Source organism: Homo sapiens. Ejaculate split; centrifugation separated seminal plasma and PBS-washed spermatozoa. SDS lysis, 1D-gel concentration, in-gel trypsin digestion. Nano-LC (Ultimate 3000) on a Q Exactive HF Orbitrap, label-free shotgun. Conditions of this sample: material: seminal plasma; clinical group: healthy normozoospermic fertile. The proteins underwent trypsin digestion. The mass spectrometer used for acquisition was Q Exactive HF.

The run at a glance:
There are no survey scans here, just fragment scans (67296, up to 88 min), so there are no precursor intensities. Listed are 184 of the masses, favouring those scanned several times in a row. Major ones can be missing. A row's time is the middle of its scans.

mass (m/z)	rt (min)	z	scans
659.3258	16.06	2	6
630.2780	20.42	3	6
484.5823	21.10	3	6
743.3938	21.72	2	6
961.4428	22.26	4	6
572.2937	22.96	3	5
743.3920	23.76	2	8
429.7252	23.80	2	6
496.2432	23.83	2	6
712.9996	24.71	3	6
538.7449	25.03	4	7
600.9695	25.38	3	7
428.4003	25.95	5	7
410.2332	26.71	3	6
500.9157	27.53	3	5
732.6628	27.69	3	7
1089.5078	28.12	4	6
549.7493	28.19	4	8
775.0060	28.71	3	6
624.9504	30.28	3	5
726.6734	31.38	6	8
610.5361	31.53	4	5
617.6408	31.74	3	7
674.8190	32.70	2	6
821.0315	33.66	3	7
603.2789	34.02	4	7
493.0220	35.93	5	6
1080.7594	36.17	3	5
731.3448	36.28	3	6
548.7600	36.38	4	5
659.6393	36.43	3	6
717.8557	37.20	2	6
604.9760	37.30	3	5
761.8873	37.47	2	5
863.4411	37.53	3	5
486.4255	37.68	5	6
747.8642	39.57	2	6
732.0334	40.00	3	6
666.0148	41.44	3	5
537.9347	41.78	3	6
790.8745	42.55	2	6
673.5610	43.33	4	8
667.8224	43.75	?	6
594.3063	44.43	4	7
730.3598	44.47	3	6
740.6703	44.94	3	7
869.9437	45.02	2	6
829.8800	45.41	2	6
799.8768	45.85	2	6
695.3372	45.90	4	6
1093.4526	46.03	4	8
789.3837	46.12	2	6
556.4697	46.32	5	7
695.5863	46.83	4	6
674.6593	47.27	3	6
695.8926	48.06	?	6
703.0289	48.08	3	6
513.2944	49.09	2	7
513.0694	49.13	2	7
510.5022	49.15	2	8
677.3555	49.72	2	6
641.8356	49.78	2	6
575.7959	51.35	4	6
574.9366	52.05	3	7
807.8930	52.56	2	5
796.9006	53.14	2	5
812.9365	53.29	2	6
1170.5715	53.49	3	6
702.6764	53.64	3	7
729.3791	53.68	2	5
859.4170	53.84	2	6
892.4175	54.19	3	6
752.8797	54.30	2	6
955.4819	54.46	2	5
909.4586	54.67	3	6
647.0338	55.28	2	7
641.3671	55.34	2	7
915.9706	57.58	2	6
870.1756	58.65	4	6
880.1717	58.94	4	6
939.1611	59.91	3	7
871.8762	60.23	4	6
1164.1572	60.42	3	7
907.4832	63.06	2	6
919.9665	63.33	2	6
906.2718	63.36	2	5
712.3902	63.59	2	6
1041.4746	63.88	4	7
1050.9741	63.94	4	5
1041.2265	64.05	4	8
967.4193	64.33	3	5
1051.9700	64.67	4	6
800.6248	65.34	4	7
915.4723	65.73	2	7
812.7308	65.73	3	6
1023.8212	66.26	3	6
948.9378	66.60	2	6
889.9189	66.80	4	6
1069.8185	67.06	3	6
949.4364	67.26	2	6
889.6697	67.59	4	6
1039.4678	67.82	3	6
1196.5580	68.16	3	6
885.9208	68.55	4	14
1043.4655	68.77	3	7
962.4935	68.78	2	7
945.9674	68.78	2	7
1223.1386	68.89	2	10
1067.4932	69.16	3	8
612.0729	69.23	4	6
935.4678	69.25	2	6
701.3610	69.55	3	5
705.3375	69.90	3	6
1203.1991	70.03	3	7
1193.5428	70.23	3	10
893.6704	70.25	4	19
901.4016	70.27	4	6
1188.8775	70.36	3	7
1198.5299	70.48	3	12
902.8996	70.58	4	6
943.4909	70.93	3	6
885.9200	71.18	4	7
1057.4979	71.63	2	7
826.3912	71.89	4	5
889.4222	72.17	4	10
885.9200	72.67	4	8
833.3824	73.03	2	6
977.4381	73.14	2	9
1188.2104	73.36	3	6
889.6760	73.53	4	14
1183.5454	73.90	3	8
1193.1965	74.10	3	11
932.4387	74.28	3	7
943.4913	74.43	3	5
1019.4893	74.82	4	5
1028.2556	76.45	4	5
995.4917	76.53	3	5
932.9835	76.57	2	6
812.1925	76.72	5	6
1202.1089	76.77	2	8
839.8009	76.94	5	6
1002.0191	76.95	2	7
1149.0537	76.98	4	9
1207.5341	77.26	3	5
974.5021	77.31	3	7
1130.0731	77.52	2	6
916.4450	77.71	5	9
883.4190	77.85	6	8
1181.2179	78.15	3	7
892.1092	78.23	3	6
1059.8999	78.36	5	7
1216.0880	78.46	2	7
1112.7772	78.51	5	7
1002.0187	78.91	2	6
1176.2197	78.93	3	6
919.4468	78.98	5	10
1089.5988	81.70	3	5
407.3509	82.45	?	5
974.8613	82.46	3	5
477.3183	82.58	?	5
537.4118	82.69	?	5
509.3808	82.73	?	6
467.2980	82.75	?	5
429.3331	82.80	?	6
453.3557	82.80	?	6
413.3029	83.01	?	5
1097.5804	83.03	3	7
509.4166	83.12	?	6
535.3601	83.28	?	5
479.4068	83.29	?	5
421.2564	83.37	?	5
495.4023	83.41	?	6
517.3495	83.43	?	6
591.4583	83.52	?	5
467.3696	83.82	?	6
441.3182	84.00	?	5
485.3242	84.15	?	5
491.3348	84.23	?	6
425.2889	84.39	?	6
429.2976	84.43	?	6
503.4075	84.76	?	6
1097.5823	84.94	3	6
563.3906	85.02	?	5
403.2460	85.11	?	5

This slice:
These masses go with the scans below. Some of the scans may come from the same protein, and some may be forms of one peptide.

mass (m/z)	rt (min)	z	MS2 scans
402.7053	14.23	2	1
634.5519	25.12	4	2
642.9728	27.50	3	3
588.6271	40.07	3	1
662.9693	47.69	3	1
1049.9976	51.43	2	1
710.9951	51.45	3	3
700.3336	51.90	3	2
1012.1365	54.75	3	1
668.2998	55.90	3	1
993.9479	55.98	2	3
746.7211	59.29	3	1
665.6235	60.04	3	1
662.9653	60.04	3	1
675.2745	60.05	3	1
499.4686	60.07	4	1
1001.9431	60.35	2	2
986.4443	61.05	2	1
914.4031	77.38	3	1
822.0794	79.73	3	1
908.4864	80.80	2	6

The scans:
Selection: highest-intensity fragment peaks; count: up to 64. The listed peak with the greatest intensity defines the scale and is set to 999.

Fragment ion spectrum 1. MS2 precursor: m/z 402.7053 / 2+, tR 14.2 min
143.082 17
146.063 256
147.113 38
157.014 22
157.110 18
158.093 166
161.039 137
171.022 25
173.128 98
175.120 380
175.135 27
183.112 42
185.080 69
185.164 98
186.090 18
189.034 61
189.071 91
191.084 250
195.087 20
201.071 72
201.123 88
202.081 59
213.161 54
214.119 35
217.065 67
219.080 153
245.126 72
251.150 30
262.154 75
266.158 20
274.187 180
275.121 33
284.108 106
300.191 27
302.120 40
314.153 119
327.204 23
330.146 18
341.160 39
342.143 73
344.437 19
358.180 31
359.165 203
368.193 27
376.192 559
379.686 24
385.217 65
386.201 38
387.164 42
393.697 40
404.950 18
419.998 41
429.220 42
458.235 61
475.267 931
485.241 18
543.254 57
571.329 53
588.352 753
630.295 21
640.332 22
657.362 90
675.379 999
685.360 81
Call: M[+15.9949]S[-18.0106]LVNSR, probability 90%
Annotation: y1-H2O = 157.11 | y1-NH3 = 158.09 | y1 = 175.12 | internal S[-18.0106]L = 183.11 | internal LV-CO = 185.16 | a2 = 189.07 | internal NS = 202.08 | internal LV = 213.16 | internal VN = 214.12 | b2 = 217.07 | y2-NH3 = 245.13 | y2 = 262.15 | internal LVN = 327.20 | b3 = 330.15 | y3-H2O = 358.18 | y3-NH3 = 359.17 | y3 = 376.19 | precursor-H2O^2 = 393.70 | b4 = 429.22 | y4-NH3 = 458.24 | y4 = 475.27 | b5 = 543.25 | y5-NH3 = 571.33 | y5 = 588.35 | b6 = 630.30 | y6-NH3 = 640.33 | y6 = 657.36

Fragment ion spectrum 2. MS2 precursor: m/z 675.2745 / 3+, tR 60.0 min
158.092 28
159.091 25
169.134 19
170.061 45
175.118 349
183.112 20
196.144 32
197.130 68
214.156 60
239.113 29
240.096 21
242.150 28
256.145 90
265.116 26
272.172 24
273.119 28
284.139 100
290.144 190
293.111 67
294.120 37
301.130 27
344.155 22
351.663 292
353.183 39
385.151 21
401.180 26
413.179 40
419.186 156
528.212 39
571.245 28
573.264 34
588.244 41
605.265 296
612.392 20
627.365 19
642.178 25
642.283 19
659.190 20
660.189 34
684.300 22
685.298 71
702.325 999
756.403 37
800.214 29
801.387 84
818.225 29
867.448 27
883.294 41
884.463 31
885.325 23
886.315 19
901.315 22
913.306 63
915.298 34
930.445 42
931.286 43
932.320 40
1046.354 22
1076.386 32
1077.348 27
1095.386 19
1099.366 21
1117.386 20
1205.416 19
Call: QLC[+57.0215]SFEIYEVPWEDR plus an iron(III) ion in place of three protons (+52.911 Da), site not determined, probability 90%
Annotation: y1-NH3 = 158.09 | imm(W) = 159.09 | internal VP-CO = 169.13 | y1 = 175.12 | internal VP = 197.13 | a2 = 214.16 | b2 = 242.15 | internal PW-CO = 256.15 | internal YE-CO = 265.12 | y2-NH3 = 273.12 | internal PW = 284.14 | y2 = 290.14 | internal YE = 293.11 | y5^2 = 351.66 | b3-NH3 = 385.15 | y3-H2O = 401.18 | internal PWE = 413.18 | y3 = 419.19 | y4-NH3 = 588.24 | y4 = 605.27 | y5-H2O = 684.30 | y5-NH3 = 685.30 | y5 = 702.33 | b6-H2O = 800.21 | y6 = 801.39 | b6 = 818.23 | b7-H2O = 913.31 | b8-NH3 = 1077.35 | b9-H2O = 1205.42

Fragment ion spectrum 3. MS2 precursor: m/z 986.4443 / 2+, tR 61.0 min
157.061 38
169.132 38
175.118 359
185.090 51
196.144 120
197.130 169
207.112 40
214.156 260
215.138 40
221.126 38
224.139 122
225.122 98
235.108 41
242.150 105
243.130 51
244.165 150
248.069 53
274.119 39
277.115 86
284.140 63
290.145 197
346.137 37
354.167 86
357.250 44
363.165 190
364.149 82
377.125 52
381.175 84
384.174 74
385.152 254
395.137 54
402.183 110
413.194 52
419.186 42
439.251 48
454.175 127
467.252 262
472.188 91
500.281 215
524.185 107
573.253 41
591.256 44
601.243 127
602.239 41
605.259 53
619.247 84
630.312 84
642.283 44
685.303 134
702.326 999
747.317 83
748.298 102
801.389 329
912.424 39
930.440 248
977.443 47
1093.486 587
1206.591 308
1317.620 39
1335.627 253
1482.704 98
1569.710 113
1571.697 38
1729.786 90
Call: QLC[+57.0215]SFEIYEVPWEDR with an M+1 precursor, probability 90%
Annotation: internal VP-CO = 169.13 | y1 = 175.12 | internal VP = 197.13 | internal SF-CO = 207.11 | a2 = 214.16 | b2-H2O = 224.14 | b2-NH3 = 225.12 | internal SF = 235.11 | b2 = 242.15 | internal C[+57.0215]S = 248.07 | internal PW = 284.14 | y2 = 290.15 | internal SFE-H2O = 346.14 | internal SFE = 364.15 | internal C[+57.0215]SF-H2O = 377.13 | b3-H2O = 384.17 | b3-NH3 = 385.15 | internal C[+57.0215]SF = 395.14 | b3 = 402.18 | y3 = 419.19 | b4-NH3 = 472.19 | internal C[+57.0215]SFE = 524.19 | y4 = 605.26 | b5-NH3 = 619.25 | y5-NH3 = 685.30 | y5 = 702.33 | b6-H2O = 747.32 | b6-NH3 = 748.30 | y6 = 801.39 | y7-H2O = 912.42 | y7 = 930.44 | precursor-NH3^2 = 977.44 | y8 = 1093.49 | y9 = 1206.59 | y10-H2O = 1317.62 | y10 = 1335.63 | y11 = 1482.70 | y12 = 1569.71 | y13 = 1729.79

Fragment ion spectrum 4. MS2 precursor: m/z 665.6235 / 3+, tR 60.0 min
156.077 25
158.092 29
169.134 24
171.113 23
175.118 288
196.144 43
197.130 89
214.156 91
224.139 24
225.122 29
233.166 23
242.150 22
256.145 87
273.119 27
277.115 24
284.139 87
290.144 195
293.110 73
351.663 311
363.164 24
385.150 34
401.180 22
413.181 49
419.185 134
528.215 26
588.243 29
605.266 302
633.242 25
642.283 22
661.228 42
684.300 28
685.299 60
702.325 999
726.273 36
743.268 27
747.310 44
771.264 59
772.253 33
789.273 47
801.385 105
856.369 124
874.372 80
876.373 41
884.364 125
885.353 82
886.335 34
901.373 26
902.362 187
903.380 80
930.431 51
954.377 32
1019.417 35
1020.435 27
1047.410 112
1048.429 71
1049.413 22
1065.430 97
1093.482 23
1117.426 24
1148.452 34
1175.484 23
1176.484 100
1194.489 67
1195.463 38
Compared with scan 2, this peptide measures about 28.95 Da lighter. Recurring here: scan 2's b2, y1, y2, y3, y4, y5, y5^2 and y6. Moved by the same mass: scan 2's b6 to 789.27.
Call: QLC[+57.0215]SFEIYEVPWEDR with an aluminium ion in place of three protons (+23.958 Da) (unlocalised), probability 90%
Annotation: y1-NH3 = 158.09 | internal VP-CO = 169.13 | y1 = 175.12 | internal VP = 197.13 | a2 = 214.16 | b2-H2O = 224.14 | b2-NH3 = 225.12 | b2 = 242.15 | internal PW-CO = 256.15 | y2-NH3 = 273.12 | internal PW = 284.14 | y2 = 290.14 | internal YE = 293.11 | y5^2 = 351.66 | b3-NH3 = 385.15 | y3-H2O = 401.18 | internal PWE = 413.18 | y3 = 419.19 | y4-NH3 = 588.24 | y4 = 605.27 | y5-H2O = 684.30 | y5-NH3 = 685.30 | y5 = 702.33 | b6-H2O = 771.26 | b6-NH3 = 772.25 | b6 = 789.27 | y6 = 801.39 | a7 = 874.37 | b7-H2O = 884.36 | b7-NH3 = 885.35 | b7 = 902.36 | y7 = 930.43 | b8-H2O = 1047.41 | b8 = 1065.43 | y8 = 1093.48 | b9 = 1194.49

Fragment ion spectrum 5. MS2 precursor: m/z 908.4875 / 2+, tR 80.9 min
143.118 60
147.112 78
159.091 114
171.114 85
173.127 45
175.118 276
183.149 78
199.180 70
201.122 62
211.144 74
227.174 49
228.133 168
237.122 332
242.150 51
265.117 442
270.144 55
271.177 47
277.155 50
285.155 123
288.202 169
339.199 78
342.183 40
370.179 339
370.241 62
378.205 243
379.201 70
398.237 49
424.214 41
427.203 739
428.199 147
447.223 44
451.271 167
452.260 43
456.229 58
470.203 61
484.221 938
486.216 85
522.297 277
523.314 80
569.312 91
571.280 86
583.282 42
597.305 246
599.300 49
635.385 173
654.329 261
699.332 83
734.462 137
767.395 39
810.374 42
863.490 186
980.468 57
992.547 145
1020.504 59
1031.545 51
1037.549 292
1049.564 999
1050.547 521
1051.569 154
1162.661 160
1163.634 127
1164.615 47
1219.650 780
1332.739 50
Call: C[+39.9949]LLGGLGLGEEVIAYLR, probability 70%; or something else, probability 30%
Annotation: internal LG-CO = 143.12 | internal LG = 171.11 | y1 = 175.12 | internal LL-CO = 199.18 | internal LL = 227.17 | internal LGG = 228.13 | y2-NH3 = 271.18 | internal YL = 277.16 | internal GGLG = 285.16 | y2 = 288.20 | a3 = 342.18 | b3 = 370.18 | b4 = 427.20 | y3 = 451.27 | a5 = 456.23 | b5 = 484.22 | y4 = 522.30 | a6 = 569.31 | b6 = 597.31 | y5 = 635.39 | b7 = 654.33 | y6 = 734.46 | y7 = 863.49 | y8 = 992.55 | y9-H2O = 1031.55 | y9 = 1049.56 | y10 = 1162.66 | y11 = 1219.65 | y12 = 1332.74

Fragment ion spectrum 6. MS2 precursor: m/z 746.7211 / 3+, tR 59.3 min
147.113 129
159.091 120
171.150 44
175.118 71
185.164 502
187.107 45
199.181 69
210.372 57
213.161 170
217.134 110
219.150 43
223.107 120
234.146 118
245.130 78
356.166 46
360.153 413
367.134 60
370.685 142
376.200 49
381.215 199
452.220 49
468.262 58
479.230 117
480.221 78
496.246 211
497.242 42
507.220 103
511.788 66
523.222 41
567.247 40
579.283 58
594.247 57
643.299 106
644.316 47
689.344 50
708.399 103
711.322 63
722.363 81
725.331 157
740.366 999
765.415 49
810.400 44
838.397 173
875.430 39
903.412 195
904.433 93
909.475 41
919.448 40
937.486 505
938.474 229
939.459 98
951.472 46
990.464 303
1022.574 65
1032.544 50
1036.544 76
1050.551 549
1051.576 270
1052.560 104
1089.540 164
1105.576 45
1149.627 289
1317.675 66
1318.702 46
Call: VLSASLHGGDLVVSYPFDFSK, probability 99%
Annotation: y1 = 147.11 | a2 = 185.16 | internal VS = 187.11 | b2 = 213.16 | internal PF-CO = 217.13 | y2 = 234.15 | internal PF = 245.13 | y6^2 = 370.69 | y3 = 381.22 | y7^2 = 452.22 | y4 = 496.25 | internal YPFD = 523.22 | y5 = 643.30 | b7 = 708.40 | y6-H2O = 722.36 | y6 = 740.37 | b8 = 765.42 | y7 = 903.41 | b10-H2O = 919.45 | b10 = 937.49 | y8 = 990.46 | a11 = 1022.57 | b11-H2O = 1032.54 | b11 = 1050.55 | y9 = 1089.54 | b12 = 1149.63

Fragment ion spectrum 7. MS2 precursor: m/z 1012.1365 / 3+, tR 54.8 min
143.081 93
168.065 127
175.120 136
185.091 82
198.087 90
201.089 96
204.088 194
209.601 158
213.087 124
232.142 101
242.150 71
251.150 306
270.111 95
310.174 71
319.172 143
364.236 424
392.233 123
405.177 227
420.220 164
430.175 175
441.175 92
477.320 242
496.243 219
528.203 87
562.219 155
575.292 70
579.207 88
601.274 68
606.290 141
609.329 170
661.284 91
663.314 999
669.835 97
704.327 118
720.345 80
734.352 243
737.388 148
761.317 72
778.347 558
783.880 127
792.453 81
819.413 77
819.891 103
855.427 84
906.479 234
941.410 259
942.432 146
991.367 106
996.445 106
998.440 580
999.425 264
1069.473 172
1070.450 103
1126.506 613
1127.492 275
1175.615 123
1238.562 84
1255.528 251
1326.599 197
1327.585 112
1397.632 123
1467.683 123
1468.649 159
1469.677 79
Call: IHLLPSMNPDGYEVAAAEGAGYN[+0.9840]GWTSGR, probability 99%
Annotation: internal AA = 143.08 | y1 = 175.12 | internal PS = 185.09 | internal AE = 201.09 | internal PD = 213.09 | y2 = 232.14 | internal VAA = 242.15 | b2 = 251.15 | internal PDG = 270.11 | y3 = 319.17 | b3 = 364.24 | y4 = 420.22 | internal PSMN = 430.18 | b4 = 477.32 | internal PDGYE = 562.22 | y5 = 606.29 | internal PDGYEV = 661.28 | y6 = 663.31 | b12^2 = 669.84 | b13^2 = 734.35 | y7-NH3 = 761.32 | y7 = 778.35 | b14^2 = 783.88 | b7 = 792.45 | b15^2 = 819.41 | b8 = 906.48 | y8 = 941.41 | y9 = 998.44 | y10 = 1069.47 | y11 = 1126.51 | y12 = 1255.53 | y26-NH3^2 = 1327.59 | y14 = 1397.63 | b13 = 1467.68 | y15 = 1468.65

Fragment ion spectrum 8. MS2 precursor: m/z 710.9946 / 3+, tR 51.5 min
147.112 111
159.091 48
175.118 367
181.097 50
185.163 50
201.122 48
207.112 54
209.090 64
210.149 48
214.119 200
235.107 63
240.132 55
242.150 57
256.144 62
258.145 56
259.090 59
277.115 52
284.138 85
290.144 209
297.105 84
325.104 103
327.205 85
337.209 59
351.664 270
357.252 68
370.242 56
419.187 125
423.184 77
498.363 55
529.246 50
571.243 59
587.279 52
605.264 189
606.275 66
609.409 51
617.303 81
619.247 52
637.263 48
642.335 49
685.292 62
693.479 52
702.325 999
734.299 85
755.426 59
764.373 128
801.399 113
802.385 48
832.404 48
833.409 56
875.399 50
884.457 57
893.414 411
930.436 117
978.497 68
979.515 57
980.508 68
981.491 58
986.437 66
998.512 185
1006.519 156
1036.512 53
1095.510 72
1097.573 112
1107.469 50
Call: unknown

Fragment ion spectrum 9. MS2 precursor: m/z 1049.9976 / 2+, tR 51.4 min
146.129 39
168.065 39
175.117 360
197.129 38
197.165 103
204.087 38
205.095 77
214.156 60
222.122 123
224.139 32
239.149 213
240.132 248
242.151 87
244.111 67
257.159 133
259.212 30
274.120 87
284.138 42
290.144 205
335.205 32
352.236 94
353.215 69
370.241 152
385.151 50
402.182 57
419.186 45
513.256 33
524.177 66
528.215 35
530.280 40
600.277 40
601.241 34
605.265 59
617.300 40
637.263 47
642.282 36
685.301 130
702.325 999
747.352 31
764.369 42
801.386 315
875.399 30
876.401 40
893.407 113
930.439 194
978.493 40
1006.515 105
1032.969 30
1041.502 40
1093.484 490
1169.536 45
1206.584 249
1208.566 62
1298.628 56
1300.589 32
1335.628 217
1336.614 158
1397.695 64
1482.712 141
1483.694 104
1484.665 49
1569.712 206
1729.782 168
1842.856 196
Relative to scan 2, this peptide measures about 75.18 Da heavier. The peaks in common include that scan's y1, y2, y3, y4, y5 and y6. Moved by the same mass: that scan's b6 to 893.41 (b7 here).
Call: KQLC[+57.0215]SFEIYEVPWEDR, probability 99%
Annotation: y1 = 175.12 | internal VP = 197.13 | internal QL-CO = 214.16 | b2-H2O = 239.15 | b2-NH3 = 240.13 | internal QL = 242.15 | b2 = 257.16 | internal LC[+57.0215] = 274.12 | internal PW = 284.14 | y2 = 290.14 | b3-H2O = 352.24 | b3-NH3 = 353.22 | b3 = 370.24 | internal QLC[+57.0215] = 402.18 | y3 = 419.19 | b4-NH3 = 513.26 | internal C[+57.0215]SFE = 524.18 | b4 = 530.28 | b5-NH3 = 600.28 | y4 = 605.27 | b5 = 617.30 | y5-NH3 = 685.30 | y5 = 702.33 | b6-NH3 = 747.35 | b6 = 764.37 | y6 = 801.39 | b7-H2O = 875.40 | b7-NH3 = 876.40 | b7 = 893.41 | y7 = 930.44 | b8 = 1006.52 | precursor-NH3^2 = 1041.50 | y8 = 1093.48 | y9 = 1206.58 | b10 = 1298.63 | y10 = 1335.63 | b11 = 1397.70 | y11 = 1482.71 | y12 = 1569.71 | y13 = 1729.78 | y14 = 1842.86

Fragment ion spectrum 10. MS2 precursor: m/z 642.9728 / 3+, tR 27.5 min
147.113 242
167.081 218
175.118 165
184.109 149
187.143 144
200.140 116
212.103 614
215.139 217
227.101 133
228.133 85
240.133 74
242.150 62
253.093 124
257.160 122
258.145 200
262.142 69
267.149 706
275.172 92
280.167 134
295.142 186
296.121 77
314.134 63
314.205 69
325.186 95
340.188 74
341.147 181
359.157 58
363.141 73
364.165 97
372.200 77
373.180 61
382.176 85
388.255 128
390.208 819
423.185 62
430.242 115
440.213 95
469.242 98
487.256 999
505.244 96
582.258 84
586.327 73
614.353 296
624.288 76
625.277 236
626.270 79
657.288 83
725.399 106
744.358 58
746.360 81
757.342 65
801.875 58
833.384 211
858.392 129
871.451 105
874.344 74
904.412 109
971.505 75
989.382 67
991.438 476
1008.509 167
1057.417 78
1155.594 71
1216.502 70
Call: PNLDTC[+57.0215]AFHEQPELQK, probability 99%
Annotation: y1 = 147.11 | a2 = 184.11 | b2 = 212.10 | y2-H2O = 257.16 | y2-NH3 = 258.15 | y2 = 275.17 | b3 = 325.19 | internal PEL = 340.19 | y3 = 388.26 | b4-NH3 = 423.19 | b4 = 440.21 | y5 = 614.35 | b11^2 = 657.29 | y12^2 = 744.36 | y7 = 871.45 | y8 = 1008.51

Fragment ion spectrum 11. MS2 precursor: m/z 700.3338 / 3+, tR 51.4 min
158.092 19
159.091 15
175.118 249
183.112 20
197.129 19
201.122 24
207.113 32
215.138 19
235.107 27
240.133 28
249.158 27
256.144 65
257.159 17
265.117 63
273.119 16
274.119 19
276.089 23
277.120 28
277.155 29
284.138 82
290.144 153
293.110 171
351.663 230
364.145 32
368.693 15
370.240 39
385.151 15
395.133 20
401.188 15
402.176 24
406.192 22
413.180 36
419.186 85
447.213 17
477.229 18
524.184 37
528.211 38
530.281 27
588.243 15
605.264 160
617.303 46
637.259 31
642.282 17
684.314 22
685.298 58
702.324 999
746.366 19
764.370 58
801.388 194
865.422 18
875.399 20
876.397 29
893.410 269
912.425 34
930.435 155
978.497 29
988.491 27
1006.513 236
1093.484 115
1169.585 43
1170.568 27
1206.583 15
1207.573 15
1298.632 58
Same neutral mass as scan 9, in a different charge state and at about the same time. Shared peaks include scan 9's y2, y3, y4, y5, y6, y7, y8 and y9.
Call: KQLC[+57.0215]SFEIYEVPWEDR, probability 99%
Annotation: y1-NH3 = 158.09 | imm(W) = 159.09 | y1 = 175.12 | internal VP = 197.13 | internal SF-CO = 207.11 | internal SF = 235.11 | b2-NH3 = 240.13 | internal IY-CO = 249.16 | internal PW-CO = 256.14 | b2 = 257.16 | internal YE-CO = 265.12 | y2-NH3 = 273.12 | internal LC[+57.0215] = 274.12 | internal IY = 277.16 | internal PW = 284.14 | y2 = 290.14 | internal YE = 293.11 | y5^2 = 351.66 | b3 = 370.24 | internal C[+57.0215]SF = 395.13 | internal QLC[+57.0215] = 402.18 | internal EIY = 406.19 | internal PWE = 413.18 | y3 = 419.19 | b7^2 = 447.21 | internal SFEI = 477.23 | b4 = 530.28 | y4-NH3 = 588.24 | y4 = 605.26 | b5 = 617.30 | y5-H2O = 684.31 | y5-NH3 = 685.30 | y5 = 702.32 | b6-H2O = 746.37 | b6 = 764.37 | y6 = 801.39 | a7 = 865.42 | b7-H2O = 875.40 | b7-NH3 = 876.40 | b7 = 893.41 | y7-H2O = 912.43 | y7 = 930.44 | a8 = 978.50 | b8-H2O = 988.49 | b8 = 1006.51 | y8 = 1093.48 | b9 = 1169.59 | y9 = 1206.58 | b10 = 1298.63

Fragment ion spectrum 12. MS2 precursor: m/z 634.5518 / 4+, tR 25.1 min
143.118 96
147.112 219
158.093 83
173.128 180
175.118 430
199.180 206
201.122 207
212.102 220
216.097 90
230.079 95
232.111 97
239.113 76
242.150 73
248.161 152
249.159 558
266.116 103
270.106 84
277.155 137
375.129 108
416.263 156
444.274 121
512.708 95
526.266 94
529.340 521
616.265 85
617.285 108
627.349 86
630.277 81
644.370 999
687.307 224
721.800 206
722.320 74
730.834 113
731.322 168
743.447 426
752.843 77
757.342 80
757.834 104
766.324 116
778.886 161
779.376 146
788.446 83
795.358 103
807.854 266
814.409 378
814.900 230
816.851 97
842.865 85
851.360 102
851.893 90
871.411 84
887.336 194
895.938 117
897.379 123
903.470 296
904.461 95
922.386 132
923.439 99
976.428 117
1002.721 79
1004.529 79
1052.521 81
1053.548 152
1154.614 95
Call: NPAGEC[+57.0215]HRPPAADSATC[+57.0215]VDLQLR, probability 99%
Annotation: y1-NH3 = 158.09 | y1 = 175.12 | b2 = 212.10 | internal LQ = 242.15 | b3-NH3 = 266.12 | internal C[+57.0215]VD = 375.13 | y3 = 416.26 | y4 = 529.34 | y5-NH3 = 627.35 | y5 = 644.37 | b13^2 = 687.31 | b14-NH3^2 = 722.32 | b14^2 = 730.83 | y6 = 743.45 | b15-H2O^2 = 757.34 | b15-NH3^2 = 757.83 | b15^2 = 766.32 | b16-H2O^2 = 807.85 | b16^2 = 816.85 | y7 = 903.47 | b8 = 922.39 | y8 = 1004.53

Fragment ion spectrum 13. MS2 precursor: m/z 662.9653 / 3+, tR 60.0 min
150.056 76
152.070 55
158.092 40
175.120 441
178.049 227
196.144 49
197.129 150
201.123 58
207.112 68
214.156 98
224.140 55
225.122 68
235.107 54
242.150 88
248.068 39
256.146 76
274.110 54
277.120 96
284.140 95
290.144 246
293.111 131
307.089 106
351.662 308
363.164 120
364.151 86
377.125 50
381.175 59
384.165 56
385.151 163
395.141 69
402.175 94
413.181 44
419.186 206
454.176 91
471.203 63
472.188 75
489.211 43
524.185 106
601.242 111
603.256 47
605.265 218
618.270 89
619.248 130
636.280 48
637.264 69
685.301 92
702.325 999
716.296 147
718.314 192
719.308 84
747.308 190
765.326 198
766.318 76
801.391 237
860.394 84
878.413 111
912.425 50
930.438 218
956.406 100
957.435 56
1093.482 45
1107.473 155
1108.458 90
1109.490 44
Call: none found

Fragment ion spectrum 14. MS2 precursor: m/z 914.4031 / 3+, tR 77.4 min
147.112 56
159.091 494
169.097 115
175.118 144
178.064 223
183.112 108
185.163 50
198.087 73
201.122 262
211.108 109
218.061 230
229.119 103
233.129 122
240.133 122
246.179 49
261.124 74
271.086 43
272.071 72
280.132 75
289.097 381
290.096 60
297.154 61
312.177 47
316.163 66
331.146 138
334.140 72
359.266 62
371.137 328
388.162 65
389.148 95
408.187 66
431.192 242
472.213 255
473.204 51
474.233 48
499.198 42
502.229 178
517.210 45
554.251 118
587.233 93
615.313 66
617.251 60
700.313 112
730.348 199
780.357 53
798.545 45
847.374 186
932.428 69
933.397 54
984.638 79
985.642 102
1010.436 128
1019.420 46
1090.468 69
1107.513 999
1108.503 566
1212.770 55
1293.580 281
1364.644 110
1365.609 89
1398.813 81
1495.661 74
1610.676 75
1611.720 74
Call: EVC[+57.0215]QPAFDAIDMAWPYFLDC[+57.0215]HR, probability 99%
Annotation: imm(W) = 159.09 | internal PA = 169.10 | y1 = 175.12 | a2 = 201.12 | b2-H2O = 211.11 | b2 = 229.12 | internal PY-CO = 233.13 | internal PY = 261.12 | internal C[+57.0215]Q = 289.10 | internal QPA = 297.15 | y2 = 312.18 | internal PAF = 316.16 | internal AFD = 334.14 | b3-H2O = 371.14 | internal VC[+57.0215]Q = 388.16 | b3 = 389.15 | internal PAFD = 431.19 | y3 = 472.21 | b4-H2O = 499.20 | internal PAFDA = 502.23 | b4 = 517.21 | y8^2 = 554.25 | y4 = 587.23 | internal PAFDAI = 615.31 | y5 = 700.31 | y6 = 847.37 | y7 = 1010.44 | y8-NH3 = 1090.47 | y8 = 1107.51 | y9 = 1293.58 | y10 = 1364.64 | y11 = 1495.66 | y12 = 1610.68

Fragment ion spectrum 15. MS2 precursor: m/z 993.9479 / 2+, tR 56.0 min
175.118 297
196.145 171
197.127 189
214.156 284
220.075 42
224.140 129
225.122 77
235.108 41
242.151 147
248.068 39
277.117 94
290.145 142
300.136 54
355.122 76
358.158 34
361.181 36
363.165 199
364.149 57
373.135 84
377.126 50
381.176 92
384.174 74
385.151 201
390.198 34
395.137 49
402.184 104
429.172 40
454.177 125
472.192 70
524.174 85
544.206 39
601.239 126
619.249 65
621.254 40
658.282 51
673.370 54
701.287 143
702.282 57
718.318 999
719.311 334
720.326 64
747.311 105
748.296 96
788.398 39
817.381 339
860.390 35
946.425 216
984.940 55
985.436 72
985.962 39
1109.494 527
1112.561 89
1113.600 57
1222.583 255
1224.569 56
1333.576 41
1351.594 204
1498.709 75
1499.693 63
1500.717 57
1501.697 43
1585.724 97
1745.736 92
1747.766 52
Compared with scan 4, the neutral mass is about 7.97 Da lighter. Recurring here: scan 4's b2, y1 and y2.
Call: QLC[+57.0215]SFEIYEVPW[+15.9949]EDR, probability 70%; or something else, probability 30%
Annotation: y1 = 175.12 | internal VP = 197.13 | a2 = 214.16 | internal C[+57.0215]S-CO = 220.08 | b2-H2O = 224.14 | b2-NH3 = 225.12 | internal SF = 235.11 | b2 = 242.15 | internal C[+57.0215]S = 248.07 | internal FE = 277.12 | y2 = 290.15 | internal PW[+15.9949] = 300.14 | internal SFE = 364.15 | internal C[+57.0215]SF-H2O = 377.13 | b3-H2O = 384.17 | b3-NH3 = 385.15 | internal C[+57.0215]SF = 395.14 | b3 = 402.18 | b4-NH3 = 472.19 | internal PW[+15.9949]ED = 544.21 | b5-NH3 = 619.25 | y4 = 621.25 | y5-NH3 = 701.29 | y5 = 718.32 | b6-H2O = 747.31 | b6-NH3 = 748.30 | y6 = 817.38 | b7-H2O = 860.39 | y7 = 946.43 | precursor-H2O^2 = 984.94 | precursor-NH3^2 = 985.44 | y8 = 1109.49 | y9 = 1222.58 | y10 = 1351.59 | y11 = 1498.71 | y12 = 1585.72 | y13 = 1745.74

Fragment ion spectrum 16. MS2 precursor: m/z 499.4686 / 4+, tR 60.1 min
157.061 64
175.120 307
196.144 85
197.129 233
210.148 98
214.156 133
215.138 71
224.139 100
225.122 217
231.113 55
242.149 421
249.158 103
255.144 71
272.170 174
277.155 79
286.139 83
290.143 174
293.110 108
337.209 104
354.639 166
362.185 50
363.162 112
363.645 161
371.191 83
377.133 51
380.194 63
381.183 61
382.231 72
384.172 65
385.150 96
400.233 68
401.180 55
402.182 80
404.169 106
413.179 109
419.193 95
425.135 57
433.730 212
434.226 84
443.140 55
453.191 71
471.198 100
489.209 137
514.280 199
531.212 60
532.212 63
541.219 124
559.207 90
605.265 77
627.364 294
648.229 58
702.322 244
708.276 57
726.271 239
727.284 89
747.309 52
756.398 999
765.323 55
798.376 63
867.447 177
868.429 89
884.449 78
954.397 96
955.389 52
Same neutral mass as scan 4, in a different charge state and at about the same time. A modification may sit on another residue here, which would move the fragments between the two sites. The peaks in common include that scan's b2, y1 and y2.
Call: QLC[+57.0215]SFEIYEVPWEDR with an aluminium ion in place of three protons (+23.958 Da); the site is not settled, probability 90%
Annotation: y1 = 175.12 | a2 = 214.16 | b2-H2O = 224.14 | b2-NH3 = 225.12 | b2 = 242.15 | y2 = 290.14 | y5-H2O^2 = 354.64 | y5^2 = 363.65 | b3-H2O = 384.17 | b3-NH3 = 385.15 | b3 = 402.18 | y6-H2O^2 = 404.17 | y6^2 = 413.18 | y3-H2O = 425.14 | y3 = 443.14 | b4-H2O = 471.20 | b4 = 489.21 | y5-H2O = 708.28 | y5 = 726.27 | b6-H2O = 747.31 | b6 = 765.32 | y7 = 954.40

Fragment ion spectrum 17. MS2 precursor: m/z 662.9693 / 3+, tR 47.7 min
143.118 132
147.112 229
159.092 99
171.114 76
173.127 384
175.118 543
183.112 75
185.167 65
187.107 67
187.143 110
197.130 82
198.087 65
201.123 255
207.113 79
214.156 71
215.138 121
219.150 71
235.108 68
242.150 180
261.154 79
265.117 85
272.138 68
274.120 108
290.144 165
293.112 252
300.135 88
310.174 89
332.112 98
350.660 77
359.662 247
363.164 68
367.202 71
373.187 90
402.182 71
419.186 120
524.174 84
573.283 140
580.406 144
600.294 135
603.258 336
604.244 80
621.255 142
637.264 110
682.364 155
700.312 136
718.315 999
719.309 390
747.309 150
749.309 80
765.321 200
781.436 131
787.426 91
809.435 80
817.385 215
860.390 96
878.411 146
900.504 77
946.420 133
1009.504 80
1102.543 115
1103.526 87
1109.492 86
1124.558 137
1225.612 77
Relative to scan 16, this peptide measures about 7.96 Da lighter. Shared peaks include that scan's b2, b3, b6, y1 and y2. Moved by the same mass, divided by the ion's charge: that scan's y5 to 718.32, y5^2 to 359.66, y7 to 946.42.
Call: QLC[+57.0215]SFEIYEVPW[+15.9949]EDR, probability 75%; or something else, probability 25%
Annotation: imm(W) = 159.09 | y1 = 175.12 | internal VP = 197.13 | internal SF-CO = 207.11 | a2 = 214.16 | internal SF = 235.11 | b2 = 242.15 | internal YE-CO = 265.12 | y2-H2O = 272.14 | internal LC[+57.0215] = 274.12 | y2 = 290.14 | internal YE = 293.11 | internal PW[+15.9949] = 300.14 | y5-H2O^2 = 350.66 | y5^2 = 359.66 | b3 = 402.18 | y3 = 419.19 | y4-H2O = 603.26 | y4-NH3 = 604.24 | y4 = 621.26 | y5-H2O = 700.31 | y5 = 718.32 | b6-H2O = 747.31 | b6 = 765.32 | y6 = 817.39 | b7-H2O = 860.39 | b7 = 878.41 | y7 = 946.42 | y8 = 1109.49

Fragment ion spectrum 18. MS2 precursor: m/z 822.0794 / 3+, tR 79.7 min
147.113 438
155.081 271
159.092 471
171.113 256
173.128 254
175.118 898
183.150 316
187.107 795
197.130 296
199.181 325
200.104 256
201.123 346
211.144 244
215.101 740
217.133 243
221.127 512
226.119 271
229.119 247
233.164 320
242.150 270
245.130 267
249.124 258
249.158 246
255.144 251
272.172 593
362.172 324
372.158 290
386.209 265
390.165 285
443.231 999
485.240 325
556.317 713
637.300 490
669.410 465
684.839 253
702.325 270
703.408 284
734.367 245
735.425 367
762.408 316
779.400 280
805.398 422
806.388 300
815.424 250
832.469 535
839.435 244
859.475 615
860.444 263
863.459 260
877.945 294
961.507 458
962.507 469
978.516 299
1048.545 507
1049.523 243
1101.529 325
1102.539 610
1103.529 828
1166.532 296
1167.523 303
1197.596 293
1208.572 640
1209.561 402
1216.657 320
Call: EM[+15.9949]LIYLAQYLC[+57.0215]SEYLLGNPR with an M+2 precursor, probability 98%
Annotation: y1 = 175.12 | y2-NH3 = 255.14 | y2 = 272.17 | a3 = 362.17 | b3-H2O = 372.16 | y3 = 386.21 | b3 = 390.17 | y4 = 443.23 | b4-H2O = 485.24 | y5 = 556.32 | y6 = 669.41 | b6 = 779.40 | y7 = 832.47 | y8 = 961.51 | y8 13C = 962.51 | y9 = 1048.55 | y10 = 1208.57

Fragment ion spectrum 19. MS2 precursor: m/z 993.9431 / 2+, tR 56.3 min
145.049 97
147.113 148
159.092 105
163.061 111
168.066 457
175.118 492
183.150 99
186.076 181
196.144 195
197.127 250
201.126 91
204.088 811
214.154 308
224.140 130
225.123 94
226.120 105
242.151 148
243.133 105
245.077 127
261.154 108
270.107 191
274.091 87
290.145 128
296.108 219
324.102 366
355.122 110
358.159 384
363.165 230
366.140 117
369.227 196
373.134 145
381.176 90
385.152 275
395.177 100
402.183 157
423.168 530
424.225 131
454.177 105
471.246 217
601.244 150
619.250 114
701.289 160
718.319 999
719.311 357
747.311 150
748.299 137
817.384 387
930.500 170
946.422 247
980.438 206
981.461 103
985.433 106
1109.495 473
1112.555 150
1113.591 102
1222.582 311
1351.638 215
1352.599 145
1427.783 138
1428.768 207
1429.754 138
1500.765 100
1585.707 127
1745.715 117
Compared with scan 16, the neutral mass is about 7.97 Da lighter. Recurring here: that scan's b2, b3, y1 and y2. Shifted by that mass: scan 16's y7 to 946.42.
Call: QLC[+57.0215]SFEIYEVPW[+15.9949]EDR, probability 70%; or QLC[+57.0215]SFEIYEVP[+15.9949]WEDR, probability 5%; or something else, probability 25%
Annotation for the leading candidate: imm(W) = 159.09 | y1 = 175.12 | internal VP = 197.13 | a2 = 214.15 | b2-H2O = 224.14 | b2-NH3 = 225.12 | b2 = 242.15 | internal EI = 243.13 | internal ED = 245.08 | y2 = 290.15 | b3-NH3 = 385.15 | b3 = 402.18 | b5-NH3 = 619.25 | y5-NH3 = 701.29 | y5 = 718.32 | b6-H2O = 747.31 | b6-NH3 = 748.30 | y6 = 817.38 | y7 = 946.42 | precursor-NH3^2 = 985.43 | y8 = 1109.50 | y9 = 1222.58 | y10 = 1351.64 | y12 = 1585.71 | y13 = 1745.72

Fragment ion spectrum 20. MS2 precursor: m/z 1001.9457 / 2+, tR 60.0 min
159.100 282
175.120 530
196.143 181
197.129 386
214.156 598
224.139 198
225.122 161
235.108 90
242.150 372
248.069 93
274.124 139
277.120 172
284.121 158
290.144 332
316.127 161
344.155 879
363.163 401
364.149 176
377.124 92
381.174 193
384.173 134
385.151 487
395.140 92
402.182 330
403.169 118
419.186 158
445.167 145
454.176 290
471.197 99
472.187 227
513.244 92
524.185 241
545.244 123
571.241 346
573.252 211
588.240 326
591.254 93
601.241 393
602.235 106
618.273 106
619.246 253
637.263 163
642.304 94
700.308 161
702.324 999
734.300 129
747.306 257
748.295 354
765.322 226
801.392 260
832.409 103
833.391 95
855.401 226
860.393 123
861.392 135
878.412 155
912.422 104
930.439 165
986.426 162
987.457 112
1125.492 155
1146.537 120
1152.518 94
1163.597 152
Call: no confident match

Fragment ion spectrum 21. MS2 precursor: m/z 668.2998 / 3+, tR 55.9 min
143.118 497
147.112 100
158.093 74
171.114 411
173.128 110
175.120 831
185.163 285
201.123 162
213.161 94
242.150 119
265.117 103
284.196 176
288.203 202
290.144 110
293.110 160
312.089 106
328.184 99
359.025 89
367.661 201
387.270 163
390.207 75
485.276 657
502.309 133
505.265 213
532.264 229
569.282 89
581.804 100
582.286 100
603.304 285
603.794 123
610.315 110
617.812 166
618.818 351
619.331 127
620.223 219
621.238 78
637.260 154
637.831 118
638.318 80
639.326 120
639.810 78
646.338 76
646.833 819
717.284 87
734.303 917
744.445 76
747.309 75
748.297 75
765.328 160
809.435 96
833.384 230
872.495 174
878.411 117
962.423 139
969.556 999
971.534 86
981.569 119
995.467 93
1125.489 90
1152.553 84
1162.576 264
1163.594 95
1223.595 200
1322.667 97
Relative to scan 4, the neutral mass is about 8.03 Da heavier. The peaks in common include scan 4's b2, y1 and y2.
Call: QLC[+57.0215]SFEIYEVPW[+31.9898]EDR, probability 85%; or something else, probability 15%
Annotation: y1-NH3 = 158.09 | y1 = 175.12 | b2 = 242.15 | y2 = 290.14 | y5^2 = 367.66 | internal FEI = 390.21 | internal IYEV = 505.27 | y4-NH3 = 620.22 | y4 = 637.26 | y5-NH3 = 717.28 | y5 = 734.30 | b6-H2O = 747.31 | b6-NH3 = 748.30 | b6 = 765.33 | y6 = 833.38 | b7 = 878.41 | y7 = 962.42 | y8 = 1125.49

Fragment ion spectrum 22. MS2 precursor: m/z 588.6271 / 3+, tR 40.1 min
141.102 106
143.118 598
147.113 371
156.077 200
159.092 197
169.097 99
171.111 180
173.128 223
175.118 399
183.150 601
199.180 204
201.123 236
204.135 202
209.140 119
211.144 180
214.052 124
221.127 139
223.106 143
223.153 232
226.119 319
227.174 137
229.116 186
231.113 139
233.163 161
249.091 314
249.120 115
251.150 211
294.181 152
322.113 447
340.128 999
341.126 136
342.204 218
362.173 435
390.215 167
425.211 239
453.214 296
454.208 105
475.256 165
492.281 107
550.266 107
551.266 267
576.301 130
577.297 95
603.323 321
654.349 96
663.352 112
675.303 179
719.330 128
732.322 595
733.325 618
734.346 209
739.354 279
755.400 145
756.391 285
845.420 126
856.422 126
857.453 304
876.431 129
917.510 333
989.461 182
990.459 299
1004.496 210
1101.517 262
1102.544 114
Call: SDHIPIPQHYWWGK, probability 99%
Annotation: y1 = 147.11 | imm(W) = 159.09 | y2 = 204.14 | b3-H2O = 322.11 | b3 = 340.13 | y3 = 390.22 | b4 = 453.21 | b5 = 550.27 | y8^2 = 551.27 | y4 = 576.30 | b6 = 663.35 | y5 = 739.35 | y6 = 876.43 | y7 = 1004.50 | y8 = 1101.52

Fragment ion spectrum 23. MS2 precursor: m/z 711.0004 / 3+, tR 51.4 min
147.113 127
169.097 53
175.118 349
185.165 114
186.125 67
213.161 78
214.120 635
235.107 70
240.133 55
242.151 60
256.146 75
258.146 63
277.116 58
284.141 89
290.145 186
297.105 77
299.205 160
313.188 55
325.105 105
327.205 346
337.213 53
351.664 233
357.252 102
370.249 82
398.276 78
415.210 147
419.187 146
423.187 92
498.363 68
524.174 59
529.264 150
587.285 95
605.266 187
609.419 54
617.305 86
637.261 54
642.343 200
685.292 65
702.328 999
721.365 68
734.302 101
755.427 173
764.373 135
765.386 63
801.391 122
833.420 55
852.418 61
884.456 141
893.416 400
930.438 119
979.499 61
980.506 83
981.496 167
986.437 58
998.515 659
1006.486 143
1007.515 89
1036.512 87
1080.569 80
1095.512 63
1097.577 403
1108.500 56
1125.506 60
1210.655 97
Call: unassigned

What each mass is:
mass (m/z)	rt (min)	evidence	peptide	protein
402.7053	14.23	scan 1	M[+15.9949]S[-18.0106]LVNSR	CST4 (or a close relative)
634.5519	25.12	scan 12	NPAGEC[+57.0215]HRPPAADSATC[+57.0215]VDLQLR	CPZ
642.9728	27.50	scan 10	PNLDTC[+57.0215]AFHEQPELQK	CST4 (or a close relative)
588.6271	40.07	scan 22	SDHIPIPQHYWWGK	CPZ
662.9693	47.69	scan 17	QLC[+57.0215]SFEIYEVPW[+15.9949]EDR (uncertain)	CST4, if the peptide is right
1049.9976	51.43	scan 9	KQLC[+57.0215]SFEIYEVPWEDR	CST4
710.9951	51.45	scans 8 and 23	unknown	-
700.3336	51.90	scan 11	KQLC[+57.0215]SFEIYEVPWEDR	CST4
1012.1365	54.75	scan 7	IHLLPSMNPDGYEVAAAEGAGYN[+0.9840]GWTSGR	CPZ
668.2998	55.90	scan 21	QLC[+57.0215]SFEIYEVPW[+31.9898]EDR	CST4
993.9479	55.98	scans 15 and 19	QLC[+57.0215]SFEIYEVPW[+15.9949]EDR (uncertain)	CST4, if the peptide is right
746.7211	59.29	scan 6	VLSASLHGGDLVVSYPFDFSK	CPZ
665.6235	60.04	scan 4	QLC[+57.0215]SFEIYEVPWEDR plus an aluminium ion in place of three protons (+23.958 Da), site not determined	CST4
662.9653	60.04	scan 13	unknown	-
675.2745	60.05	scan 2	QLC[+57.0215]SFEIYEVPWEDR with an iron(III) ion in place of three protons (+52.911 Da); the site is not settled	CST4
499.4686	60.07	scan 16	QLC[+57.0215]SFEIYEVPWEDR, carrying an aluminium ion in place of three protons (+23.958 Da) at an undetermined site	CST4
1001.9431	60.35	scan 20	unknown	-
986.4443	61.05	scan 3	QLC[+57.0215]SFEIYEVPWEDR with an M+1 precursor	CST4
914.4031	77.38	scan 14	EVC[+57.0215]QPAFDAIDMAWPYFLDC[+57.0215]HR	CPZ
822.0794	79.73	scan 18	EM[+15.9949]LIYLAQYLC[+57.0215]SEYLLGNPR with an M+2 precursor	CPZ
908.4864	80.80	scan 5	C[+39.9949]LLGGLGLGEEVIAYLR (uncertain)	GP2, if the peptide is right

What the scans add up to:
- Scans 1, 2, 3, 4, 9, 10, 11, 16 and 21: 4 peptides of Cystatin-S (CST4, P01036). These scans cover residues 99-137 of its 141 residues. 2 of the peptides could also come from a close relative. Scans 15, 17 and 19 may belong here too.
- Scans 6, 7, 12, 14, 18 and 22: 6 peptides of Carboxypeptidase Z (CPZ, Q66K79). These scans cover residues 27-49, 127-148, 256-275, 285-313, 343-356 and 374-394 of its 652 residues.